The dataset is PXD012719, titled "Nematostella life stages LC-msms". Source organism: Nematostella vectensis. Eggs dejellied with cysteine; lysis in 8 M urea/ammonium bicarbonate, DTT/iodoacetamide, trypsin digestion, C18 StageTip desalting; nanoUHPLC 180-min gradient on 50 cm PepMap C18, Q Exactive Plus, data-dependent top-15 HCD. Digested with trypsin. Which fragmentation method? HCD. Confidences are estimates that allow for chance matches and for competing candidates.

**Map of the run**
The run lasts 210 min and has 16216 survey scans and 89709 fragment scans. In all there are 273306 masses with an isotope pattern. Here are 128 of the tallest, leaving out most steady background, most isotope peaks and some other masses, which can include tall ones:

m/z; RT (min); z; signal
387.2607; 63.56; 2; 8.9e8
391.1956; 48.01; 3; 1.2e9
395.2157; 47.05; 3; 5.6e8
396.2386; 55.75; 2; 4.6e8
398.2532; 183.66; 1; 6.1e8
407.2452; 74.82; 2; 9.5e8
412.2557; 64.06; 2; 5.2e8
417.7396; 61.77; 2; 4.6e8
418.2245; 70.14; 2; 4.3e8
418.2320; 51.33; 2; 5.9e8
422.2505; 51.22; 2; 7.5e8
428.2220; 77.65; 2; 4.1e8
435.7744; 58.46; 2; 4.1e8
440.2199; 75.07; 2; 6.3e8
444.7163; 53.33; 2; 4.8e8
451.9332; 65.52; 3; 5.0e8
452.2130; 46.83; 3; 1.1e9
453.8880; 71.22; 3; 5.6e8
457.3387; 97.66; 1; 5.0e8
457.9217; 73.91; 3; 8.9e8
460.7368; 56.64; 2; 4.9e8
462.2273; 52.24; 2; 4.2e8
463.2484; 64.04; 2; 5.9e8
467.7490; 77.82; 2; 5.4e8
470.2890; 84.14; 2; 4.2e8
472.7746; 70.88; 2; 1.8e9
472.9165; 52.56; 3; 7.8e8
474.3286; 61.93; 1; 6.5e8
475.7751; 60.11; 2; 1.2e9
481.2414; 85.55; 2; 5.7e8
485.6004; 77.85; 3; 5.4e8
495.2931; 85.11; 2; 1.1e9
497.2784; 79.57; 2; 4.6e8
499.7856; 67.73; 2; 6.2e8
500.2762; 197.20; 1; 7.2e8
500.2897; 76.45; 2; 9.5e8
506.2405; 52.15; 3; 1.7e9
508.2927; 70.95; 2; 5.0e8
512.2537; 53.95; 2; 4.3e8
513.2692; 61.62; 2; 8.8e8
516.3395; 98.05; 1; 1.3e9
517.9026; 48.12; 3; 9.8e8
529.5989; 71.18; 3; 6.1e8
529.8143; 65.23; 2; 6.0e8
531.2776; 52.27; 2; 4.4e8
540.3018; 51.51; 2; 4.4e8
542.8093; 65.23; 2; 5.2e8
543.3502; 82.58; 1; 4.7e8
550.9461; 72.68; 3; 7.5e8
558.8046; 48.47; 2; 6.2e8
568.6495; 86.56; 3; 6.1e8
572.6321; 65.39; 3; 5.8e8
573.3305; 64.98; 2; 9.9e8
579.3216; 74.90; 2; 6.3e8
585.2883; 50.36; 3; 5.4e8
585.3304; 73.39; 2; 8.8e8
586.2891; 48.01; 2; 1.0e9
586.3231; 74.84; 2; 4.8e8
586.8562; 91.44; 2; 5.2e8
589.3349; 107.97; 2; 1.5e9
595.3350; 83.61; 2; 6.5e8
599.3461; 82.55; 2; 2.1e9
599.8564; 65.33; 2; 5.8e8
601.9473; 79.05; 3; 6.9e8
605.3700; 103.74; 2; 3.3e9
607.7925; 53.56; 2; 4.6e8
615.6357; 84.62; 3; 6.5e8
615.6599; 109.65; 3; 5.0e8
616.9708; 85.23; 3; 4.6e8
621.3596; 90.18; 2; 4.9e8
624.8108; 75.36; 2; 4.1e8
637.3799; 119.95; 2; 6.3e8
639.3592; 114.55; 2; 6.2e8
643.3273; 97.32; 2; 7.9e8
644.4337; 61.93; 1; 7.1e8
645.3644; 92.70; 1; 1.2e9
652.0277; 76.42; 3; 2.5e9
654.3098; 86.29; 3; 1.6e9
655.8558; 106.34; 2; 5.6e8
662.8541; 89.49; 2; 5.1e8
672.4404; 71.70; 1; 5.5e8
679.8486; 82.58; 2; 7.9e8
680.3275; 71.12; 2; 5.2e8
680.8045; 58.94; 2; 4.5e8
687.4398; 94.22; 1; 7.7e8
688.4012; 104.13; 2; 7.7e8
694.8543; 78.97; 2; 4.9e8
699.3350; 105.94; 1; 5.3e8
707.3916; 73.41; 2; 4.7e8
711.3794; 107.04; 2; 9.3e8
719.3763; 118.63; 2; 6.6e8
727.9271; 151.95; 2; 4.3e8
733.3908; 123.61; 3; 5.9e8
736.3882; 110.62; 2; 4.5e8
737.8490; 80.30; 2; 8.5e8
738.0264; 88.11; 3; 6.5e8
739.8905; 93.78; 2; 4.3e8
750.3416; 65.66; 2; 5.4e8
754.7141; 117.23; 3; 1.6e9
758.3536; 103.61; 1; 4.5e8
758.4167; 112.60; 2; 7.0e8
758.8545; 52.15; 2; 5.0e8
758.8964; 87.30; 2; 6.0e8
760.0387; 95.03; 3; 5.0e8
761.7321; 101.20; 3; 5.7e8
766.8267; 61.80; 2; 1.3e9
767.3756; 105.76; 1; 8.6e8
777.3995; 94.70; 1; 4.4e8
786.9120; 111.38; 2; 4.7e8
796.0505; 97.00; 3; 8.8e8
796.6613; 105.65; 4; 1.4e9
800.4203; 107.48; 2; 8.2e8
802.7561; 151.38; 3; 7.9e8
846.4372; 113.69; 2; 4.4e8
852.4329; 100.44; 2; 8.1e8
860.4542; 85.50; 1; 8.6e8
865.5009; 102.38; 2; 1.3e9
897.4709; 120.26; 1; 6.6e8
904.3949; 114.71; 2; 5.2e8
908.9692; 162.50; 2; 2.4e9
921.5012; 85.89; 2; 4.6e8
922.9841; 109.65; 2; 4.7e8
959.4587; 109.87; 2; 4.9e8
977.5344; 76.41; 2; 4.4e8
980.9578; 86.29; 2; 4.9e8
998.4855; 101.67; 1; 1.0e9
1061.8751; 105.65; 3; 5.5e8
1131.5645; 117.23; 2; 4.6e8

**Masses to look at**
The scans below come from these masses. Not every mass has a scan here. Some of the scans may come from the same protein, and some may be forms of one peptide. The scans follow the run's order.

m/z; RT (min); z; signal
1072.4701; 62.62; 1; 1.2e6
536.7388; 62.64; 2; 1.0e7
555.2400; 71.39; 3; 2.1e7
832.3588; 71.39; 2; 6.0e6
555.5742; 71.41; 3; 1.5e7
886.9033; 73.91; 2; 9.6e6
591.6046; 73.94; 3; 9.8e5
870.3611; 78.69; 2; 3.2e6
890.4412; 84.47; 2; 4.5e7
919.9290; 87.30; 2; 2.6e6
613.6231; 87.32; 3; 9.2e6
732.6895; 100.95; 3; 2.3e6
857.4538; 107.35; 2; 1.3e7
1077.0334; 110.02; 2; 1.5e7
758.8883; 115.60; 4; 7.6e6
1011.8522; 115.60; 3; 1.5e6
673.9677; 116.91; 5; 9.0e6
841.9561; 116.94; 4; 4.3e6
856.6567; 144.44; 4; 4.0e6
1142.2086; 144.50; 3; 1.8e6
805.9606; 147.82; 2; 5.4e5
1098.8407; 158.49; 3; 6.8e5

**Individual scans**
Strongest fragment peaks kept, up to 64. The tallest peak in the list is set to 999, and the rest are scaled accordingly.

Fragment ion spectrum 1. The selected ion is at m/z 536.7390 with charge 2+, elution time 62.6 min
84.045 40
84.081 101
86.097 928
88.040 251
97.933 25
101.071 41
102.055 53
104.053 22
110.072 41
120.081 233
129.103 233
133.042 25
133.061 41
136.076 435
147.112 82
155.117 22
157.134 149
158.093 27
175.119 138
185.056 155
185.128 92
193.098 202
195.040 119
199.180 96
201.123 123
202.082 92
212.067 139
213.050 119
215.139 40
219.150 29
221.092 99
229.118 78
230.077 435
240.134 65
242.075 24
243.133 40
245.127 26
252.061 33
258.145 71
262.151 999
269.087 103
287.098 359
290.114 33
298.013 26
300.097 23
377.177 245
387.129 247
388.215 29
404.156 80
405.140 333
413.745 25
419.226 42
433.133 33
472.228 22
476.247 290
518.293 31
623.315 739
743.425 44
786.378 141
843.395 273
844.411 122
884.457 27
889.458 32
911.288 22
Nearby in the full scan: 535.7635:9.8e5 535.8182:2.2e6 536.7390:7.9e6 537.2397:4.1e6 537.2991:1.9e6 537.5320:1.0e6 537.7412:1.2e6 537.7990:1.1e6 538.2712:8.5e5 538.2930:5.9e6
Call: DNGYFVDSR (99%)
Protein: Nematocyst expressed protein 6 (K7Z9Q9)
Ions assigned: 262.151 = y2, 623.315 = y5, 136.076 = immonium Y, 230.077 = b2, 287.098 = b3, 476.247 = y4, 843.395 = y7, 88.040 = a1, 377.177 = y3, 120.081 = immonium F, 193.098 = int. GY-CO, 786.378 = y6, 212.067 = b2-H2O, 175.119 = y1, 213.050 = b2-NH3, 269.087 = b3-H2O, 221.092 = int. GY, 202.082 = a2, 433.133 = b4-NH3, 158.093 = y1-NH3, 245.127 = y2-NH3

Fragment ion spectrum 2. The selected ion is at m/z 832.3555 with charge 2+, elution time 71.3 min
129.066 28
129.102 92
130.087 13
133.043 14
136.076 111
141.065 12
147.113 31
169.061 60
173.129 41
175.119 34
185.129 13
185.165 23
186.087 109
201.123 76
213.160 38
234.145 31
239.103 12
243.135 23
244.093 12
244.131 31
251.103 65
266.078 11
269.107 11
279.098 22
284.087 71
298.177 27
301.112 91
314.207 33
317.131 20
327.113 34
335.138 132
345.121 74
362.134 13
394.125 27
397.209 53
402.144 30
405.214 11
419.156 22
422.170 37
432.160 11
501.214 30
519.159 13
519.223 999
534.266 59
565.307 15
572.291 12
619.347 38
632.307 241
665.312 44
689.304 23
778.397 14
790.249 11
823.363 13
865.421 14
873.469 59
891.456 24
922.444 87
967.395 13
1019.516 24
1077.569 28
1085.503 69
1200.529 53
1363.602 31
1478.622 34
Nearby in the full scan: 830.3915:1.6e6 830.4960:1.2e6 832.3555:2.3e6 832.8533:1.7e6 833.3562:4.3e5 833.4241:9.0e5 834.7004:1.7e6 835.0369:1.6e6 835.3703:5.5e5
Call: GQDYDYGSIMHYSK (99%)
Protein: Nematocyst expressed protein 6 (K7Z9Q9)
Ions assigned: 136.076 = immonium Y, 186.087 = b2, 129.102 = y1-H2O, 301.112 = b3, 922.444 = y8, 284.087 = b3-NH3, 1085.503 = y9, 169.061 = b2-NH3, 534.266 = y4, 1200.529 = y10, 397.209 = y3, 665.312 = y5, 1478.622 = y12, 234.145 = y2, 147.113 = y1, 1363.602 = y11, 394.125 = int. DYD, 865.421 = y7, 778.397 = y6, 823.363 = parent-H2O^2, 130.087 = y1-NH3

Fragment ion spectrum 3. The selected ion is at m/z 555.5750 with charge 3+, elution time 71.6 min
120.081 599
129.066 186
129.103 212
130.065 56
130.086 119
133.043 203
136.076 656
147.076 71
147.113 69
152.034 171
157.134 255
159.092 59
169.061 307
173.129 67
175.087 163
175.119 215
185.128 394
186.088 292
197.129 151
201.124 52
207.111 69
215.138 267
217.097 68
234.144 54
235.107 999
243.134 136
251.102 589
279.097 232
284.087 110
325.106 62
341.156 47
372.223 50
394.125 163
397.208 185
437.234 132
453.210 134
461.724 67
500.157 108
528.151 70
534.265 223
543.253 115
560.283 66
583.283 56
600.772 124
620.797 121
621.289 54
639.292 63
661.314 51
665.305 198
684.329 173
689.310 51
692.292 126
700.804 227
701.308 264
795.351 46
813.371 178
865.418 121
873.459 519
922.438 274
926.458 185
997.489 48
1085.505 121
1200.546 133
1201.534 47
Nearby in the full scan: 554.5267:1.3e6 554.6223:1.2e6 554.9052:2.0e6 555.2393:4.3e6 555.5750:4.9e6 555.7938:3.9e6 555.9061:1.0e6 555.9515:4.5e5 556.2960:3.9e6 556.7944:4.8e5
Call: GQDYDYGSIMHYSK as its M+1 isotope (99%)
Protein: Nematocyst expressed protein 6 (K7Z9Q9)
Ions assigned: 136.076 = immonium Y, 169.061 = b2-NH3, 186.088 = b2, 922.438 = y8, 534.265 = y4, 129.103 = y1-H2O, 665.305 = y5, 397.208 = y3, 394.125 = int. DYD, 453.210 = y8-NH3^2, 1200.546 = y10, 600.772 = y10^2, 1085.505 = y9, 865.418 = y7, 130.086 = y1-NH3, 543.253 = y9^2, 284.087 = b3-NH3, 147.113 = y1, 461.724 = y8^2, 234.144 = y2

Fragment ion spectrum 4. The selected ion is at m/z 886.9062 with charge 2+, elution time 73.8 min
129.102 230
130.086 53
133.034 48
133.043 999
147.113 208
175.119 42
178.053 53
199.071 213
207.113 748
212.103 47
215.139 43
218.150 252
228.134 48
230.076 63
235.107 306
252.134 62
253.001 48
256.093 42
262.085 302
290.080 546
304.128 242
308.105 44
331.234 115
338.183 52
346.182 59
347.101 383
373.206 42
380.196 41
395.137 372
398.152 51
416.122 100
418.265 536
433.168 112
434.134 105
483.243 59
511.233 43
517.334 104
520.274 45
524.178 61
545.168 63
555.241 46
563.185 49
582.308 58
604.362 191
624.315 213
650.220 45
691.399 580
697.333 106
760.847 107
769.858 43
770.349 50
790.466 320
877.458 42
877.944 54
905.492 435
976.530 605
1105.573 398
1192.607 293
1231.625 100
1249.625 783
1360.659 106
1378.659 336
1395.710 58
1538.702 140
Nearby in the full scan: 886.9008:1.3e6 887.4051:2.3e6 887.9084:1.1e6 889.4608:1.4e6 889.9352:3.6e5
Call: SFC(cam)EGSEADVSSVSLAK (99%)
Protein: RRM domain-containing protein (NEMVEDRAFT_v1g54798, A7SIE8)
Ions assigned: 133.043 = immonium C(cam), 1249.625 = y13, 207.113 = a2, 976.530 = y10, 691.399 = y7, 290.080 = int. C(cam)E, 418.265 = y4, 905.492 = y9, 1105.573 = y11, 347.101 = int. C(cam)EG, 395.137 = b3, 1378.659 = y14, 790.466 = y8, 235.107 = b2, 262.085 = int. C(cam)E-CO, 1192.607 = y12, 218.150 = y2, 129.102 = y1-H2O, 147.113 = y1, 604.362 = y6, 1538.702 = y15, 331.234 = y3, 760.847 = y15-H2O^2, 1360.659 = y14-H2O, 434.134 = int. C(cam)EGS, 517.334 = y5, 1231.625 = y13-H2O, 524.178 = b4, 130.086 = y1-NH3, 650.220 = b6-H2O, 308.105 = int. FC(cam), 769.858 = y15^2, 373.206 = int. VSSV

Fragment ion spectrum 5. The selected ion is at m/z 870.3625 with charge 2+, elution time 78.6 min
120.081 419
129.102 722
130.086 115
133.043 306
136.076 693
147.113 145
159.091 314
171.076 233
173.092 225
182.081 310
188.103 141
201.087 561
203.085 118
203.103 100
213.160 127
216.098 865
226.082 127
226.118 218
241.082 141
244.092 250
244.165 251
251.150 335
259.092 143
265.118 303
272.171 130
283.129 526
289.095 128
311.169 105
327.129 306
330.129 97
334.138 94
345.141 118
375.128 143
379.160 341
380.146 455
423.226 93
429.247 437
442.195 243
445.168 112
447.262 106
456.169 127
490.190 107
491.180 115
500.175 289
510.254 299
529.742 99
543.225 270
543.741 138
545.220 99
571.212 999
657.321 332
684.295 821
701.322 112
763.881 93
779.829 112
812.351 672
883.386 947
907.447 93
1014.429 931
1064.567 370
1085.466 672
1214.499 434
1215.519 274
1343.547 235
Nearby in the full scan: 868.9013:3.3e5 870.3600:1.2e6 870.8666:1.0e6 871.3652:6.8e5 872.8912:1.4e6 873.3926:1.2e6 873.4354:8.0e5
Call: unidentified

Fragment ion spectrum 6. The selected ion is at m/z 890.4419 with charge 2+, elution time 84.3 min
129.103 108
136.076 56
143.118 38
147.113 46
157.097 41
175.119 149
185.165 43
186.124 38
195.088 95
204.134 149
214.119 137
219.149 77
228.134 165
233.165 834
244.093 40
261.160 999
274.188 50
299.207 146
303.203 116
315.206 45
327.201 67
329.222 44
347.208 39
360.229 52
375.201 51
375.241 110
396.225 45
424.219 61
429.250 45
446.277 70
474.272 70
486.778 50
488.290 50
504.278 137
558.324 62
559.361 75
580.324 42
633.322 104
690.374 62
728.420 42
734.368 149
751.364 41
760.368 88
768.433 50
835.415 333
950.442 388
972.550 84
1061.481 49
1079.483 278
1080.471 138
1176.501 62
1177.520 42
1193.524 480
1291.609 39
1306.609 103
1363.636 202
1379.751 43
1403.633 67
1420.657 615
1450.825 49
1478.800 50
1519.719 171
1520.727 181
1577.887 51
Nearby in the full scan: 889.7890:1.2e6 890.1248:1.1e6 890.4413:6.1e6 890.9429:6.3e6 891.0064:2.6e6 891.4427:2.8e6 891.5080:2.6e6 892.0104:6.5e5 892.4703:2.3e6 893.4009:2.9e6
Call: LFVGGLNEDTTEETVR (99%)
Protein: RRM domain-containing protein (NEMVEDRAFT_v1g54798, A7SIE8)
Ions assigned: 261.160 = b2, 233.165 = a2, 1420.657 = y13, 1193.524 = y10, 950.442 = y8, 835.415 = y7, 1079.483 = y9, 1363.636 = y12, 1520.727 = y14 M+1, 1519.719 = y14, 228.134 = int. LN, 175.119 = y1, 734.368 = y6, 504.278 = y4, 214.119 = int. VGG, 129.103 = int. VG-CO, 633.322 = y5, 1306.609 = y11, 760.368 = y14^2, 446.277 = a5, 474.272 = b5, 327.201 = int. VGGL, 1403.633 = y13-NH3, 1176.501 = y10-NH3, 360.229 = b3, 274.188 = y2, 1061.481 = y9-H2O, 751.364 = y14-H2O^2, 157.097 = int. VG, 244.093 = int. NE

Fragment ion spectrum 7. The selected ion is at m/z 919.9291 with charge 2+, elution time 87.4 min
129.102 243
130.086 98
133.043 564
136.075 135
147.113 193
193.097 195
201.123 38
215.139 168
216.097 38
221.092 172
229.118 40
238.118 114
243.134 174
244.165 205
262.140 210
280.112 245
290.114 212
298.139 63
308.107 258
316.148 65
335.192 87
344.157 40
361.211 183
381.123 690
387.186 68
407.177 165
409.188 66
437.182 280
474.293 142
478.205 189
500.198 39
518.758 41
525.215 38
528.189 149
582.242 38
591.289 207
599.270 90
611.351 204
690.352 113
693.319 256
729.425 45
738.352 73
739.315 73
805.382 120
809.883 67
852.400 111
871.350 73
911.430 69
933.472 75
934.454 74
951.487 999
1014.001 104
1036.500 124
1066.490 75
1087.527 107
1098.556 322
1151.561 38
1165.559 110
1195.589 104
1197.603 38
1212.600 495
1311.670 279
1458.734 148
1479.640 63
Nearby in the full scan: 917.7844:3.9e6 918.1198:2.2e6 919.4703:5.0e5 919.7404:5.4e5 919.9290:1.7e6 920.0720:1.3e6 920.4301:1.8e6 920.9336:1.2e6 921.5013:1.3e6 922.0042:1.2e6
Call: GYC(cam)FVNFPNEHIVDK (99%)
Protein: RRM domain-containing protein (NEMVEDRAFT_v1g54798, A7SIE8)
Ions assigned: 951.487 = y8, 381.123 = b3, 133.043 = immonium C(cam), 1212.600 = y10, 1098.556 = y9, 1311.670 = y11, 308.107 = int. C(cam)F, 280.112 = int. C(cam)F-CO, 129.102 = y1-H2O, 262.140 = y2, 591.289 = int. PNEHI, 611.351 = y5, 193.097 = a2, 147.113 = y1, 478.205 = int. PNEH, 361.211 = y3, 221.092 = b2, 407.177 = int. C(cam)FV, 528.189 = b4, 1458.734 = y12, 474.293 = y4, 136.075 = immonium Y, 690.352 = int. PNEHIV, 130.086 = y1-NH3, 933.472 = y8-H2O, 934.454 = y8-NH3, 871.350 = b7-NH3, 809.883 = y13^2, 500.198 = a4

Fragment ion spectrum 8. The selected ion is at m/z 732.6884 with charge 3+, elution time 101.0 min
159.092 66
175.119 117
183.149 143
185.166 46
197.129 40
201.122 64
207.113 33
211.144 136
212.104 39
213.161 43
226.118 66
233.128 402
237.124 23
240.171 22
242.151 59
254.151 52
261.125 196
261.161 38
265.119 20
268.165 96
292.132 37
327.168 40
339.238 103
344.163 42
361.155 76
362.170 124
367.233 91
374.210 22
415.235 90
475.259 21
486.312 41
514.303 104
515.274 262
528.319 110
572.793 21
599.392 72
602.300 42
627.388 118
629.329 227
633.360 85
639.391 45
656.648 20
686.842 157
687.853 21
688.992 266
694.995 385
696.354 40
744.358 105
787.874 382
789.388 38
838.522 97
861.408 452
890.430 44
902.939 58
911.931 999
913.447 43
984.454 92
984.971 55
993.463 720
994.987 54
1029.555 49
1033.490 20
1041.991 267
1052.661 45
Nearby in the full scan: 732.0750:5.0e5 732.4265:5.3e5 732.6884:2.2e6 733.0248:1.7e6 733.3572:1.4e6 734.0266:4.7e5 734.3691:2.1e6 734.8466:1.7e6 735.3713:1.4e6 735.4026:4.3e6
Call: IPYTFSDDIDQAGRELAER (99%)
Protein: Nematocyst expressed protein 6 (K7Z9Q9)
Ions assigned: 911.931 = y16^2, 993.463 = y17^2, 861.408 = y15^2, 233.128 = int. PY-CO, 694.995 = y18^3, 787.874 = y14^2, 1041.991 = y18^2, 515.274 = y9^2, 629.329 = y11^2, 261.125 = int. PY, 686.842 = y12^2, 183.149 = a2, 211.144 = b2, 362.170 = int. PYT, 175.119 = y1, 744.358 = y13^2, 984.454 = y17-H2O^2, 344.163 = int. PYT-H2O, 237.124 = int. YT-CO, 374.210 = b3, 475.259 = b4, 572.793 = y10^2, 265.119 = int. YT

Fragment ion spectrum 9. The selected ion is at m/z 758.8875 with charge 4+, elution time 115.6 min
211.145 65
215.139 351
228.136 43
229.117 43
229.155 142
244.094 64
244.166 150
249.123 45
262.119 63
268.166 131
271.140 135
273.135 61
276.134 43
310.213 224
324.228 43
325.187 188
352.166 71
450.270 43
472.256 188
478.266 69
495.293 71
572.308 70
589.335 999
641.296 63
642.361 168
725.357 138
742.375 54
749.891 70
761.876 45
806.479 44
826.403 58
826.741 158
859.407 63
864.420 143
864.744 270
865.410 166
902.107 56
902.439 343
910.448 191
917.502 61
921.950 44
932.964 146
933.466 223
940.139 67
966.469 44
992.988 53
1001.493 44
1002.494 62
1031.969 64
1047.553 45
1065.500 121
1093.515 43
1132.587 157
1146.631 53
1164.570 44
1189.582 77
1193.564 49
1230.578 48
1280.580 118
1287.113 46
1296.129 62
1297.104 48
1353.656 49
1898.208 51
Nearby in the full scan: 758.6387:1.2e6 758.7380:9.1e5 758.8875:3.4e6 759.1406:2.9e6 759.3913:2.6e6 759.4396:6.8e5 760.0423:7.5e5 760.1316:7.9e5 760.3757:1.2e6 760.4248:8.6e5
Call: ITILDVNNFHPVFQLSQGEHYEGFVK as its M+1 isotope (70%) or ITILDVN(deam)NFHPVFQLSQGEHYEGFVK (10%) or ITILDVNN(deam)FHPVFQLSQGEHYEGFVK (10%)
A deamidated peptide is hard to tell from a heavier isotope of the unmodified one.
Protein: Cadherin 1 (A0A4Y6A8A5)
Ions assigned, taking the likeliest candidate: 215.139 = b2, 902.439 = y23^3 M+1, 310.213 = b3-H2O, 933.466 = y16^2 M+1, 472.256 = int. PVFQ, 932.964 = y16^2, 864.420 = y22^3, 229.155 = y2-NH3, 1065.500 = y9, 1280.580 = y11, 1296.129 = y22^2, 902.107 = y23^3, 742.375 = y6, 992.988 = y17-NH3^2, 1193.564 = y10, 1287.113 = y22-H2O^2, 1001.493 = y17^2, 450.270 = y4

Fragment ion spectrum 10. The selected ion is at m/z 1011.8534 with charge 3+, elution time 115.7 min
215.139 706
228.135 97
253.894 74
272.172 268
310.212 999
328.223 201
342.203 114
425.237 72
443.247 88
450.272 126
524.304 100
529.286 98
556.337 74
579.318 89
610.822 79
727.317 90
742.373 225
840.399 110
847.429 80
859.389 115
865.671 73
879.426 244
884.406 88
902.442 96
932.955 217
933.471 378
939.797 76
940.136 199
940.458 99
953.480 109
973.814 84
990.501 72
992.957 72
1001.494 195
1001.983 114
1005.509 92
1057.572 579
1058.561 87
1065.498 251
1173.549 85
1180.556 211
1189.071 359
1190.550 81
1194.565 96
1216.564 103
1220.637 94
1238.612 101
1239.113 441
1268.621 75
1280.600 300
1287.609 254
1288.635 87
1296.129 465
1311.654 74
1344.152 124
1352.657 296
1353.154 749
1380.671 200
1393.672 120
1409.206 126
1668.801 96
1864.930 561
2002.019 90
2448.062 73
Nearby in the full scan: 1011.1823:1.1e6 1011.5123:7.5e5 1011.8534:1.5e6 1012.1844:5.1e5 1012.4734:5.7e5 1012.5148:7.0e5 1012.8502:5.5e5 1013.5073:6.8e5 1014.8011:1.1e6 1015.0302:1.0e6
Call: ITILDVNNFHPVFQLSQGEHYEGFVK as its M+2 isotope (99%)
Protein: Cadherin 1 (A0A4Y6A8A5)
Ions assigned: 310.212 = b3-H2O, 1353.154 = y23^2 M+1, 215.139 = b2, 1864.930 = y16, 1296.129 = y22^2, 1239.113 = y21^2 M+1, 1189.071 = y20^2, 1280.600 = y11, 1352.657 = y23^2, 1287.609 = y22-NH3^2, 1065.498 = y9, 879.426 = y7, 742.373 = y6, 932.955 = y16^2, 1180.556 = y20-NH3^2, 328.223 = b3, 1001.494 = y17^2, 450.272 = y4, 1409.206 = y24^2, 1344.152 = y23-NH3^2, 1393.672 = y12, 342.203 = int. ILD, 1238.612 = y21^2, 1668.801 = y14, 1005.509 = parent-NH3^3, 2002.019 = y17, 579.318 = y5, 556.337 = b5, 1311.654 = b23-NH3^2

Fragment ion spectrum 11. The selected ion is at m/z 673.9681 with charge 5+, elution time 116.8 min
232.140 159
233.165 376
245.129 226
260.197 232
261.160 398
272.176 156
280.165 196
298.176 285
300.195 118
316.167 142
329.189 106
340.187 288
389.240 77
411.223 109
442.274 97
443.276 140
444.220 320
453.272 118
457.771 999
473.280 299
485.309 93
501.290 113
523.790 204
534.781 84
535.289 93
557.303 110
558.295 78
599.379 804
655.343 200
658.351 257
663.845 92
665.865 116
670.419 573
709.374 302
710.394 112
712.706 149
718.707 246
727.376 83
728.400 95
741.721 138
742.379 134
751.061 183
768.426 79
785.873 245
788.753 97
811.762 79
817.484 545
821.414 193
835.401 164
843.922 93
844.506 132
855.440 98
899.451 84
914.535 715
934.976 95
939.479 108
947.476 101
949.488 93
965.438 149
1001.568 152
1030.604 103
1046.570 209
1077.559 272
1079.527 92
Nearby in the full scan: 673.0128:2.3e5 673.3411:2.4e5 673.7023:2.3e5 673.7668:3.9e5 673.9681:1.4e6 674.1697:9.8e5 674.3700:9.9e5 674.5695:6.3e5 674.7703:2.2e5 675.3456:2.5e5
Call: LFIGGLKDEHSEEDVKTALAPLSPFAPLEIK as its M+1 isotope (99%)
Protein: RRM domain-containing protein (NEMVEDRAFT_v1g54798, A7SIE8)
Ions assigned: 457.771 = y8^2, 599.379 = y5, 914.535 = y8, 670.419 = y6, 817.484 = y7, 261.160 = b2, 233.165 = a2, 340.187 = int. PLE, 298.176 = int. PLS, 1077.559 = b20^2, 718.707 = b20^3, 785.873 = b14^2, 260.197 = y2, 245.129 = int. PF, 655.343 = int. PFAPLE, 280.165 = int. PLS-H2O, 751.061 = b21^3, 835.401 = b15^2, 1001.568 = y9, 316.167 = int. PFA, 453.272 = int. PLEI, 300.195 = y5^2, 501.290 = y9^2, 411.223 = int. APLE, 788.753 = b22^3, 663.845 = b12^2, 899.451 = b16^2, 389.240 = y3

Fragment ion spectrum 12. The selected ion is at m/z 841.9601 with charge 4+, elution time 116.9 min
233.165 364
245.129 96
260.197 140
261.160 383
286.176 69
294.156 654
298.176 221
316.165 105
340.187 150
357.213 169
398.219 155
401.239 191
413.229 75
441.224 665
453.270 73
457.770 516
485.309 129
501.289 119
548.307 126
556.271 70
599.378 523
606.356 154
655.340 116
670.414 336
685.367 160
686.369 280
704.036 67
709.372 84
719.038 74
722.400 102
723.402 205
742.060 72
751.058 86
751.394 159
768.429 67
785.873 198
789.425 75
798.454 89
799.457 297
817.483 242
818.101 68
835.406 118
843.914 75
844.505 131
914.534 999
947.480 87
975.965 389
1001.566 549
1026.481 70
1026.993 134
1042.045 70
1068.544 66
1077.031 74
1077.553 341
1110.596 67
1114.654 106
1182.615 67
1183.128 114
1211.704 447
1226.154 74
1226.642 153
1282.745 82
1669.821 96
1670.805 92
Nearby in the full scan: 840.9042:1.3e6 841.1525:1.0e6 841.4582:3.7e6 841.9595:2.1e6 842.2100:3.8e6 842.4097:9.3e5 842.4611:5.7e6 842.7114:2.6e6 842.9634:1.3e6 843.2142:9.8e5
Call: LFIGGLKDEHSEEDVKTALAPLSPFAPLEIK (99%)
Protein: RRM domain-containing protein (NEMVEDRAFT_v1g54798, A7SIE8)
Ions assigned: 914.534 = y8, 1001.566 = y9, 599.378 = y5, 457.770 = y8^2, 1211.704 = y11, 261.160 = b2, 233.165 = a2, 1077.553 = b20^2, 670.414 = y6, 817.483 = y7, 298.176 = int. PLS, 723.402 = y20^3, 785.873 = b14^2, 357.213 = int. LKD, 751.394 = b21^3 M+1, 606.356 = y11^2, 340.187 = int. PLE, 260.197 = y2, 501.289 = y9^2, 835.406 = b15^2, 1114.654 = y10, 316.165 = int. PFA, 245.129 = int. PF, 1669.821 = b15, 751.058 = b21^3, 1282.745 = y12, 1226.154 = b23^2, 453.270 = int. PLEI, 1042.045 = b19^2, 286.176 = int. TAL, 1110.596 = b10, 1182.615 = b22^2, 1068.544 = b20-H2O^2

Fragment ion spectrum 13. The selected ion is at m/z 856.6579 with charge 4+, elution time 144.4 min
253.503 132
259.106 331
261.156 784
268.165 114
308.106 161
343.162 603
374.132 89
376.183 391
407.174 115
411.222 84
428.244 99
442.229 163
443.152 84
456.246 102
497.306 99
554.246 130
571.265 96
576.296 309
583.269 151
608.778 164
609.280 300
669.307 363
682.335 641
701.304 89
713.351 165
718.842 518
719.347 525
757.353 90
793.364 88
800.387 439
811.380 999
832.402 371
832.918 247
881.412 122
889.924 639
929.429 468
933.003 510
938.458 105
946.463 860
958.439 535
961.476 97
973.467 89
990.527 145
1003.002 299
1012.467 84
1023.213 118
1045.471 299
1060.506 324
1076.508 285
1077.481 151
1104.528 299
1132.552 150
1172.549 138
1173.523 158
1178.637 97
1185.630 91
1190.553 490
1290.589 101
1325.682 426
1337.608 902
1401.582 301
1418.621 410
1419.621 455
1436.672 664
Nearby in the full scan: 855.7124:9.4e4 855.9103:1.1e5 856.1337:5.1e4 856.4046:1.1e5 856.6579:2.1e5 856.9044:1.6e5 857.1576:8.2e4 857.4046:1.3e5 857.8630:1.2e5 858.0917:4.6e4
Call: KFC(cam)FVEFSNGSDIIDNIVFNFESHSIDNK as its M+1 isotope (98%)
Protein: RRM domain-containing protein (NEMVEDRAFT_v1g54798, A7SIE8)
Ions assigned: 811.380 = b6, 1337.608 = y11, 946.463 = y16^2, 261.156 = y2, 1436.672 = y12, 682.335 = b5, 889.924 = y15^2, 343.162 = int. IDN, 958.439 = b7, 719.347 = y12^2 M+1, 718.842 = y12^2, 1190.553 = y10, 929.429 = y8, 1419.621 = b12 M+1, 800.387 = y7, 1418.621 = b12, 376.183 = y3, 832.402 = y14^2, 669.307 = y11^2, 1060.506 = y18^2, 576.296 = y5, 1401.582 = b12-NH3, 609.280 = b10^2 M+1, 1003.002 = y17^2, 1045.471 = b8, 1076.508 = y9, 713.351 = y6, 608.778 = b10^2, 442.229 = int. DNIV, 308.106 = int. FC(cam), 1173.523 = y10-NH3, 583.269 = b4, 1132.552 = y20^2, 1172.549 = y10-H2O, 881.412 = y15-NH3^2, 407.174 = int. C(cam)FV, 456.246 = int. IIDN, 571.265 = b9-H2O^2, 757.353 = b13-H2O^2, 701.304 = b12-NH3^2, 374.132 = int. NGSD, 793.364 = b6-H2O

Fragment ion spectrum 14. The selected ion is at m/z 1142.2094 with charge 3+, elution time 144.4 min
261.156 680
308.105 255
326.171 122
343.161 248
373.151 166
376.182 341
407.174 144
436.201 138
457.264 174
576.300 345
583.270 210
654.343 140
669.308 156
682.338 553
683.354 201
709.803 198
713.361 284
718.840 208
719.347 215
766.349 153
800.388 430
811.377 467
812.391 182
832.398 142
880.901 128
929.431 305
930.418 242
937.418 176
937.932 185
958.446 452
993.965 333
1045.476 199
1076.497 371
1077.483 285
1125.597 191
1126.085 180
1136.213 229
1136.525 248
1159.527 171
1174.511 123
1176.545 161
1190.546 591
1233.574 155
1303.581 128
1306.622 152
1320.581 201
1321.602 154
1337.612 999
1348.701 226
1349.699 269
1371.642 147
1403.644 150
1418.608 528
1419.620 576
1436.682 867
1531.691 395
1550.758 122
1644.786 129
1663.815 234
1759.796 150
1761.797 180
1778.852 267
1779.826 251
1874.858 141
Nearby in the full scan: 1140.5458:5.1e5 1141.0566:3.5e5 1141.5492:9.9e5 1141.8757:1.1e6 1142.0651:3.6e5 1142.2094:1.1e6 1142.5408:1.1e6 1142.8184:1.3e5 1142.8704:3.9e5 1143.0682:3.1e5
Call: KFC(cam)FVEFSNGSDIIDNIVFNFESHSIDNK as its M+2 isotope (99%)
Protein: RRM domain-containing protein (NEMVEDRAFT_v1g54798, A7SIE8)
Ions assigned: 1337.612 = y11, 1436.682 = y12, 261.156 = y2, 1190.546 = y10, 1419.620 = b12 M+1, 682.338 = b5, 1418.608 = b12, 811.377 = b6, 958.446 = b7, 800.388 = y7, 1531.691 = b13, 1076.497 = y9, 576.300 = y5, 376.182 = y3, 993.965 = b17^2, 929.431 = y8, 713.361 = y6, 1778.852 = y15, 308.105 = int. FC(cam), 343.161 = int. IDN, 1663.815 = y14, 719.347 = y12^2 M+1, 583.270 = b4, 718.840 = y12^2, 1320.581 = y11-NH3, 1045.476 = b8, 709.803 = b12^2, 1761.797 = y15-NH3, 937.418 = b16^2, 1159.527 = b9, 669.308 = y11^2, 766.349 = b13^2, 1306.622 = y23^2, 1759.796 = b15, 407.174 = int. C(cam)FV, 832.398 = y14^2, 654.343 = a5, 436.201 = b3, 1644.786 = b14, 1303.581 = b11, 880.901 = y15-H2O^2

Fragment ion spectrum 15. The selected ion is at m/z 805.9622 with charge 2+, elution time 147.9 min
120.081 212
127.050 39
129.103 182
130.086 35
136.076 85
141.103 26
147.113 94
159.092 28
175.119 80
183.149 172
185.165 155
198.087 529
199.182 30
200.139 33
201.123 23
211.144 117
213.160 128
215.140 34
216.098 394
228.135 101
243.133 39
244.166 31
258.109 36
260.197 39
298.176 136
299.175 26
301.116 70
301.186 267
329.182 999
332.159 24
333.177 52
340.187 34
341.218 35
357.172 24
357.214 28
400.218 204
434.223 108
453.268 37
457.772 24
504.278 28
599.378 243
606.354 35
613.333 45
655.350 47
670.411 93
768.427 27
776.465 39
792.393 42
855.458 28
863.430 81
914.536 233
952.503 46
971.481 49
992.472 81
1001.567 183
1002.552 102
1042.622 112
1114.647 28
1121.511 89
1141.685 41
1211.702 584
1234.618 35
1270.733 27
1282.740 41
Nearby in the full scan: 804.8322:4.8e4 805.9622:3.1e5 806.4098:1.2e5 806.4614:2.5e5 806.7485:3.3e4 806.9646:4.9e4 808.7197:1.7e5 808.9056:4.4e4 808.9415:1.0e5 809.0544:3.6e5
Relative to scan 12, the neutral mass is about 1753.90 Da lighter. Recurring here: scan 12's y6, y8, y8^2, y9, y10, y11, y11^2 and y12.
Call: (carb)-TALAPLSPFAPLEIK (90%)
Protein: RRM domain-containing protein (NEMVEDRAFT_v1g54798, A7SIE8)
Ions assigned: 329.182 = b3, 1211.702 = y11, 198.087 = b2-H2O, 216.098 = b2, 301.186 = a3, 599.378 = y5, 914.536 = y8, 120.081 = immonium F, 400.218 = b4, 1001.567 = y9, 129.103 = y1-H2O, 183.149 = int. PL-CO, 298.176 = int. PLS, 211.144 = int. PL, 147.113 = y1, 670.411 = y6, 613.333 = int. PLSPFA, 1282.740 = y12, 243.133 = int. LE, 260.197 = y2, 453.268 = int. PLEI, 606.354 = y11^2, 130.086 = y1-NH3, 340.187 = int. PLE, 215.140 = int. LE-CO, 1114.647 = y10, 332.159 = int. SPF, 457.772 = y8^2, 201.123 = int. LS

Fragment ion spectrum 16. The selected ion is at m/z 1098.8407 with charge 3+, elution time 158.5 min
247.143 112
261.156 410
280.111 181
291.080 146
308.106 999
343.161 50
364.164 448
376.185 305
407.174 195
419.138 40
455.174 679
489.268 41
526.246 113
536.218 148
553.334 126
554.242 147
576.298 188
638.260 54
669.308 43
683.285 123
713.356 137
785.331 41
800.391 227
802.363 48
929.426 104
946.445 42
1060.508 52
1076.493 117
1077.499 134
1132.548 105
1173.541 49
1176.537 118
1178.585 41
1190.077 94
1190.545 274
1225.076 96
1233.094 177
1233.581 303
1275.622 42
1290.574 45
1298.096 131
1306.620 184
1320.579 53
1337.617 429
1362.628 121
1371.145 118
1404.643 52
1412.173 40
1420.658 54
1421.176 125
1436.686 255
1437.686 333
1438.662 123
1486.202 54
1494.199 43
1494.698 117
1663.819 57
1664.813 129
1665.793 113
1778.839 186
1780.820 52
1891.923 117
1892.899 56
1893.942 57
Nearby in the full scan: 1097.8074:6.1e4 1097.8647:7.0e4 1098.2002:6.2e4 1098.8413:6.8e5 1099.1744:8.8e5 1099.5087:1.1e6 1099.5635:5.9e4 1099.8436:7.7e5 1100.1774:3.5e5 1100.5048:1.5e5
Call: FC(cam)FVEFSNGSDIIDNIVFNFESHSIDNK (99%)
Protein: RRM domain-containing protein (NEMVEDRAFT_v1g54798, A7SIE8)
Ions assigned: 308.106 = b2, 455.174 = b3, 1337.617 = y11, 261.156 = y2, 1437.686 = y12 M+1, 376.185 = y3, 1190.545 = y10, 1436.686 = y12, 800.391 = y7, 407.174 = int. C(cam)FV, 576.298 = y5, 1778.839 = y15, 1306.620 = y23^2, 280.111 = a2, 1233.094 = y22^2, 536.218 = int. C(cam)FVE, 554.242 = b4, 713.356 = y6, 1077.499 = y9 M+1, 1298.096 = y23-NH3^2, 683.285 = b5, 1362.628 = y24-NH3^2, 1371.145 = y24^2, 1494.698 = y26^2 M+1, 1891.923 = y16, 1076.493 = y9, 526.246 = a4, 247.143 = int. FV, 1132.548 = y20^2, 929.426 = y8, 1663.819 = y14, 1420.658 = y25^2, 1320.579 = y11-NH3, 1060.508 = y18^2, 343.161 = int. IDN, 669.308 = y11^2, 1494.199 = y26^2, 946.445 = y16^2, 489.268 = y4, 1412.173 = y25-NH3^2

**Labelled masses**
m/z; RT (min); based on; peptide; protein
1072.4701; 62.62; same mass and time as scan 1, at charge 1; DNGYFVDSR; Nematocyst expressed protein 6 (K7Z9Q9)
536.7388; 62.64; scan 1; DNGYFVDSR; Nematocyst expressed protein 6 (K7Z9Q9)
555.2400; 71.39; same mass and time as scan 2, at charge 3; GQDYDYGSIMHYSK; Nematocyst expressed protein 6 (K7Z9Q9)
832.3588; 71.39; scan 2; GQDYDYGSIMHYSK; Nematocyst expressed protein 6 (K7Z9Q9)
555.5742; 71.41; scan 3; GQDYDYGSIMHYSK as its M+1 isotope; Nematocyst expressed protein 6 (K7Z9Q9)
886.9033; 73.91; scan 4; SFC(cam)EGSEADVSSVSLAK; RRM domain-containing protein (A7SIE8)
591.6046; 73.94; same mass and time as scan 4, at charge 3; SFC(cam)EGSEADVSSVSLAK; RRM domain-containing protein (A7SIE8)
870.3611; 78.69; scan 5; unlabelled; -
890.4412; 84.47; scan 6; LFVGGLNEDTTEETVR; RRM domain-containing protein (A7SIE8)
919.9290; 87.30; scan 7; GYC(cam)FVNFPNEHIVDK; RRM domain-containing protein (A7SIE8)
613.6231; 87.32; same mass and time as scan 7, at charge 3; GYC(cam)FVNFPNEHIVDK; RRM domain-containing protein (A7SIE8)
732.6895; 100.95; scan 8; IPYTFSDDIDQAGRELAER; Nematocyst expressed protein 6 (K7Z9Q9)
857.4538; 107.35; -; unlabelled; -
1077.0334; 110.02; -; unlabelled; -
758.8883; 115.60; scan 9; ITILDVNNFHPVFQLSQGEHYEGFVK as its M+1 isotope (uncertain); Cadherin 1 (A0A4Y6A8A5)
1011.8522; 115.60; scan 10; ITILDVNNFHPVFQLSQGEHYEGFVK as its M+2 isotope; Cadherin 1 (A0A4Y6A8A5)
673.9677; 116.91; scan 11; LFIGGLKDEHSEEDVKTALAPLSPFAPLEIK as its M+1 isotope; RRM domain-containing protein (A7SIE8)
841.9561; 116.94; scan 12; LFIGGLKDEHSEEDVKTALAPLSPFAPLEIK; RRM domain-containing protein (A7SIE8)
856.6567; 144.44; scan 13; KFC(cam)FVEFSNGSDIIDNIVFNFESHSIDNK as its M+1 isotope; RRM domain-containing protein (A7SIE8)
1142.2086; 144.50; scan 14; KFC(cam)FVEFSNGSDIIDNIVFNFESHSIDNK as its M+2 isotope; RRM domain-containing protein (A7SIE8)
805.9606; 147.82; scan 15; (carb)-TALAPLSPFAPLEIK; RRM domain-containing protein (A7SIE8)
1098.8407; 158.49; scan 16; FC(cam)FVEFSNGSDIIDNIVFNFESHSIDNK; RRM domain-containing protein (A7SIE8)

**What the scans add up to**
- Scans 1, 2, 3 and 8: 3 peptides of Nematocyst expressed protein 6 (K7Z9Q9). These scans cover residues 67-85 and 185-207 of its 287 residues.
- Scans 4, 6, 7, 11, 12, 13, 14, 15 and 16: 7 peptides of RRM domain-containing protein (NEMVEDRAFT_v1g54798, A7SIE8). These scans cover residues 13-28, 33-49, 57-85, 109-139 and 151-165 of its 184 residues.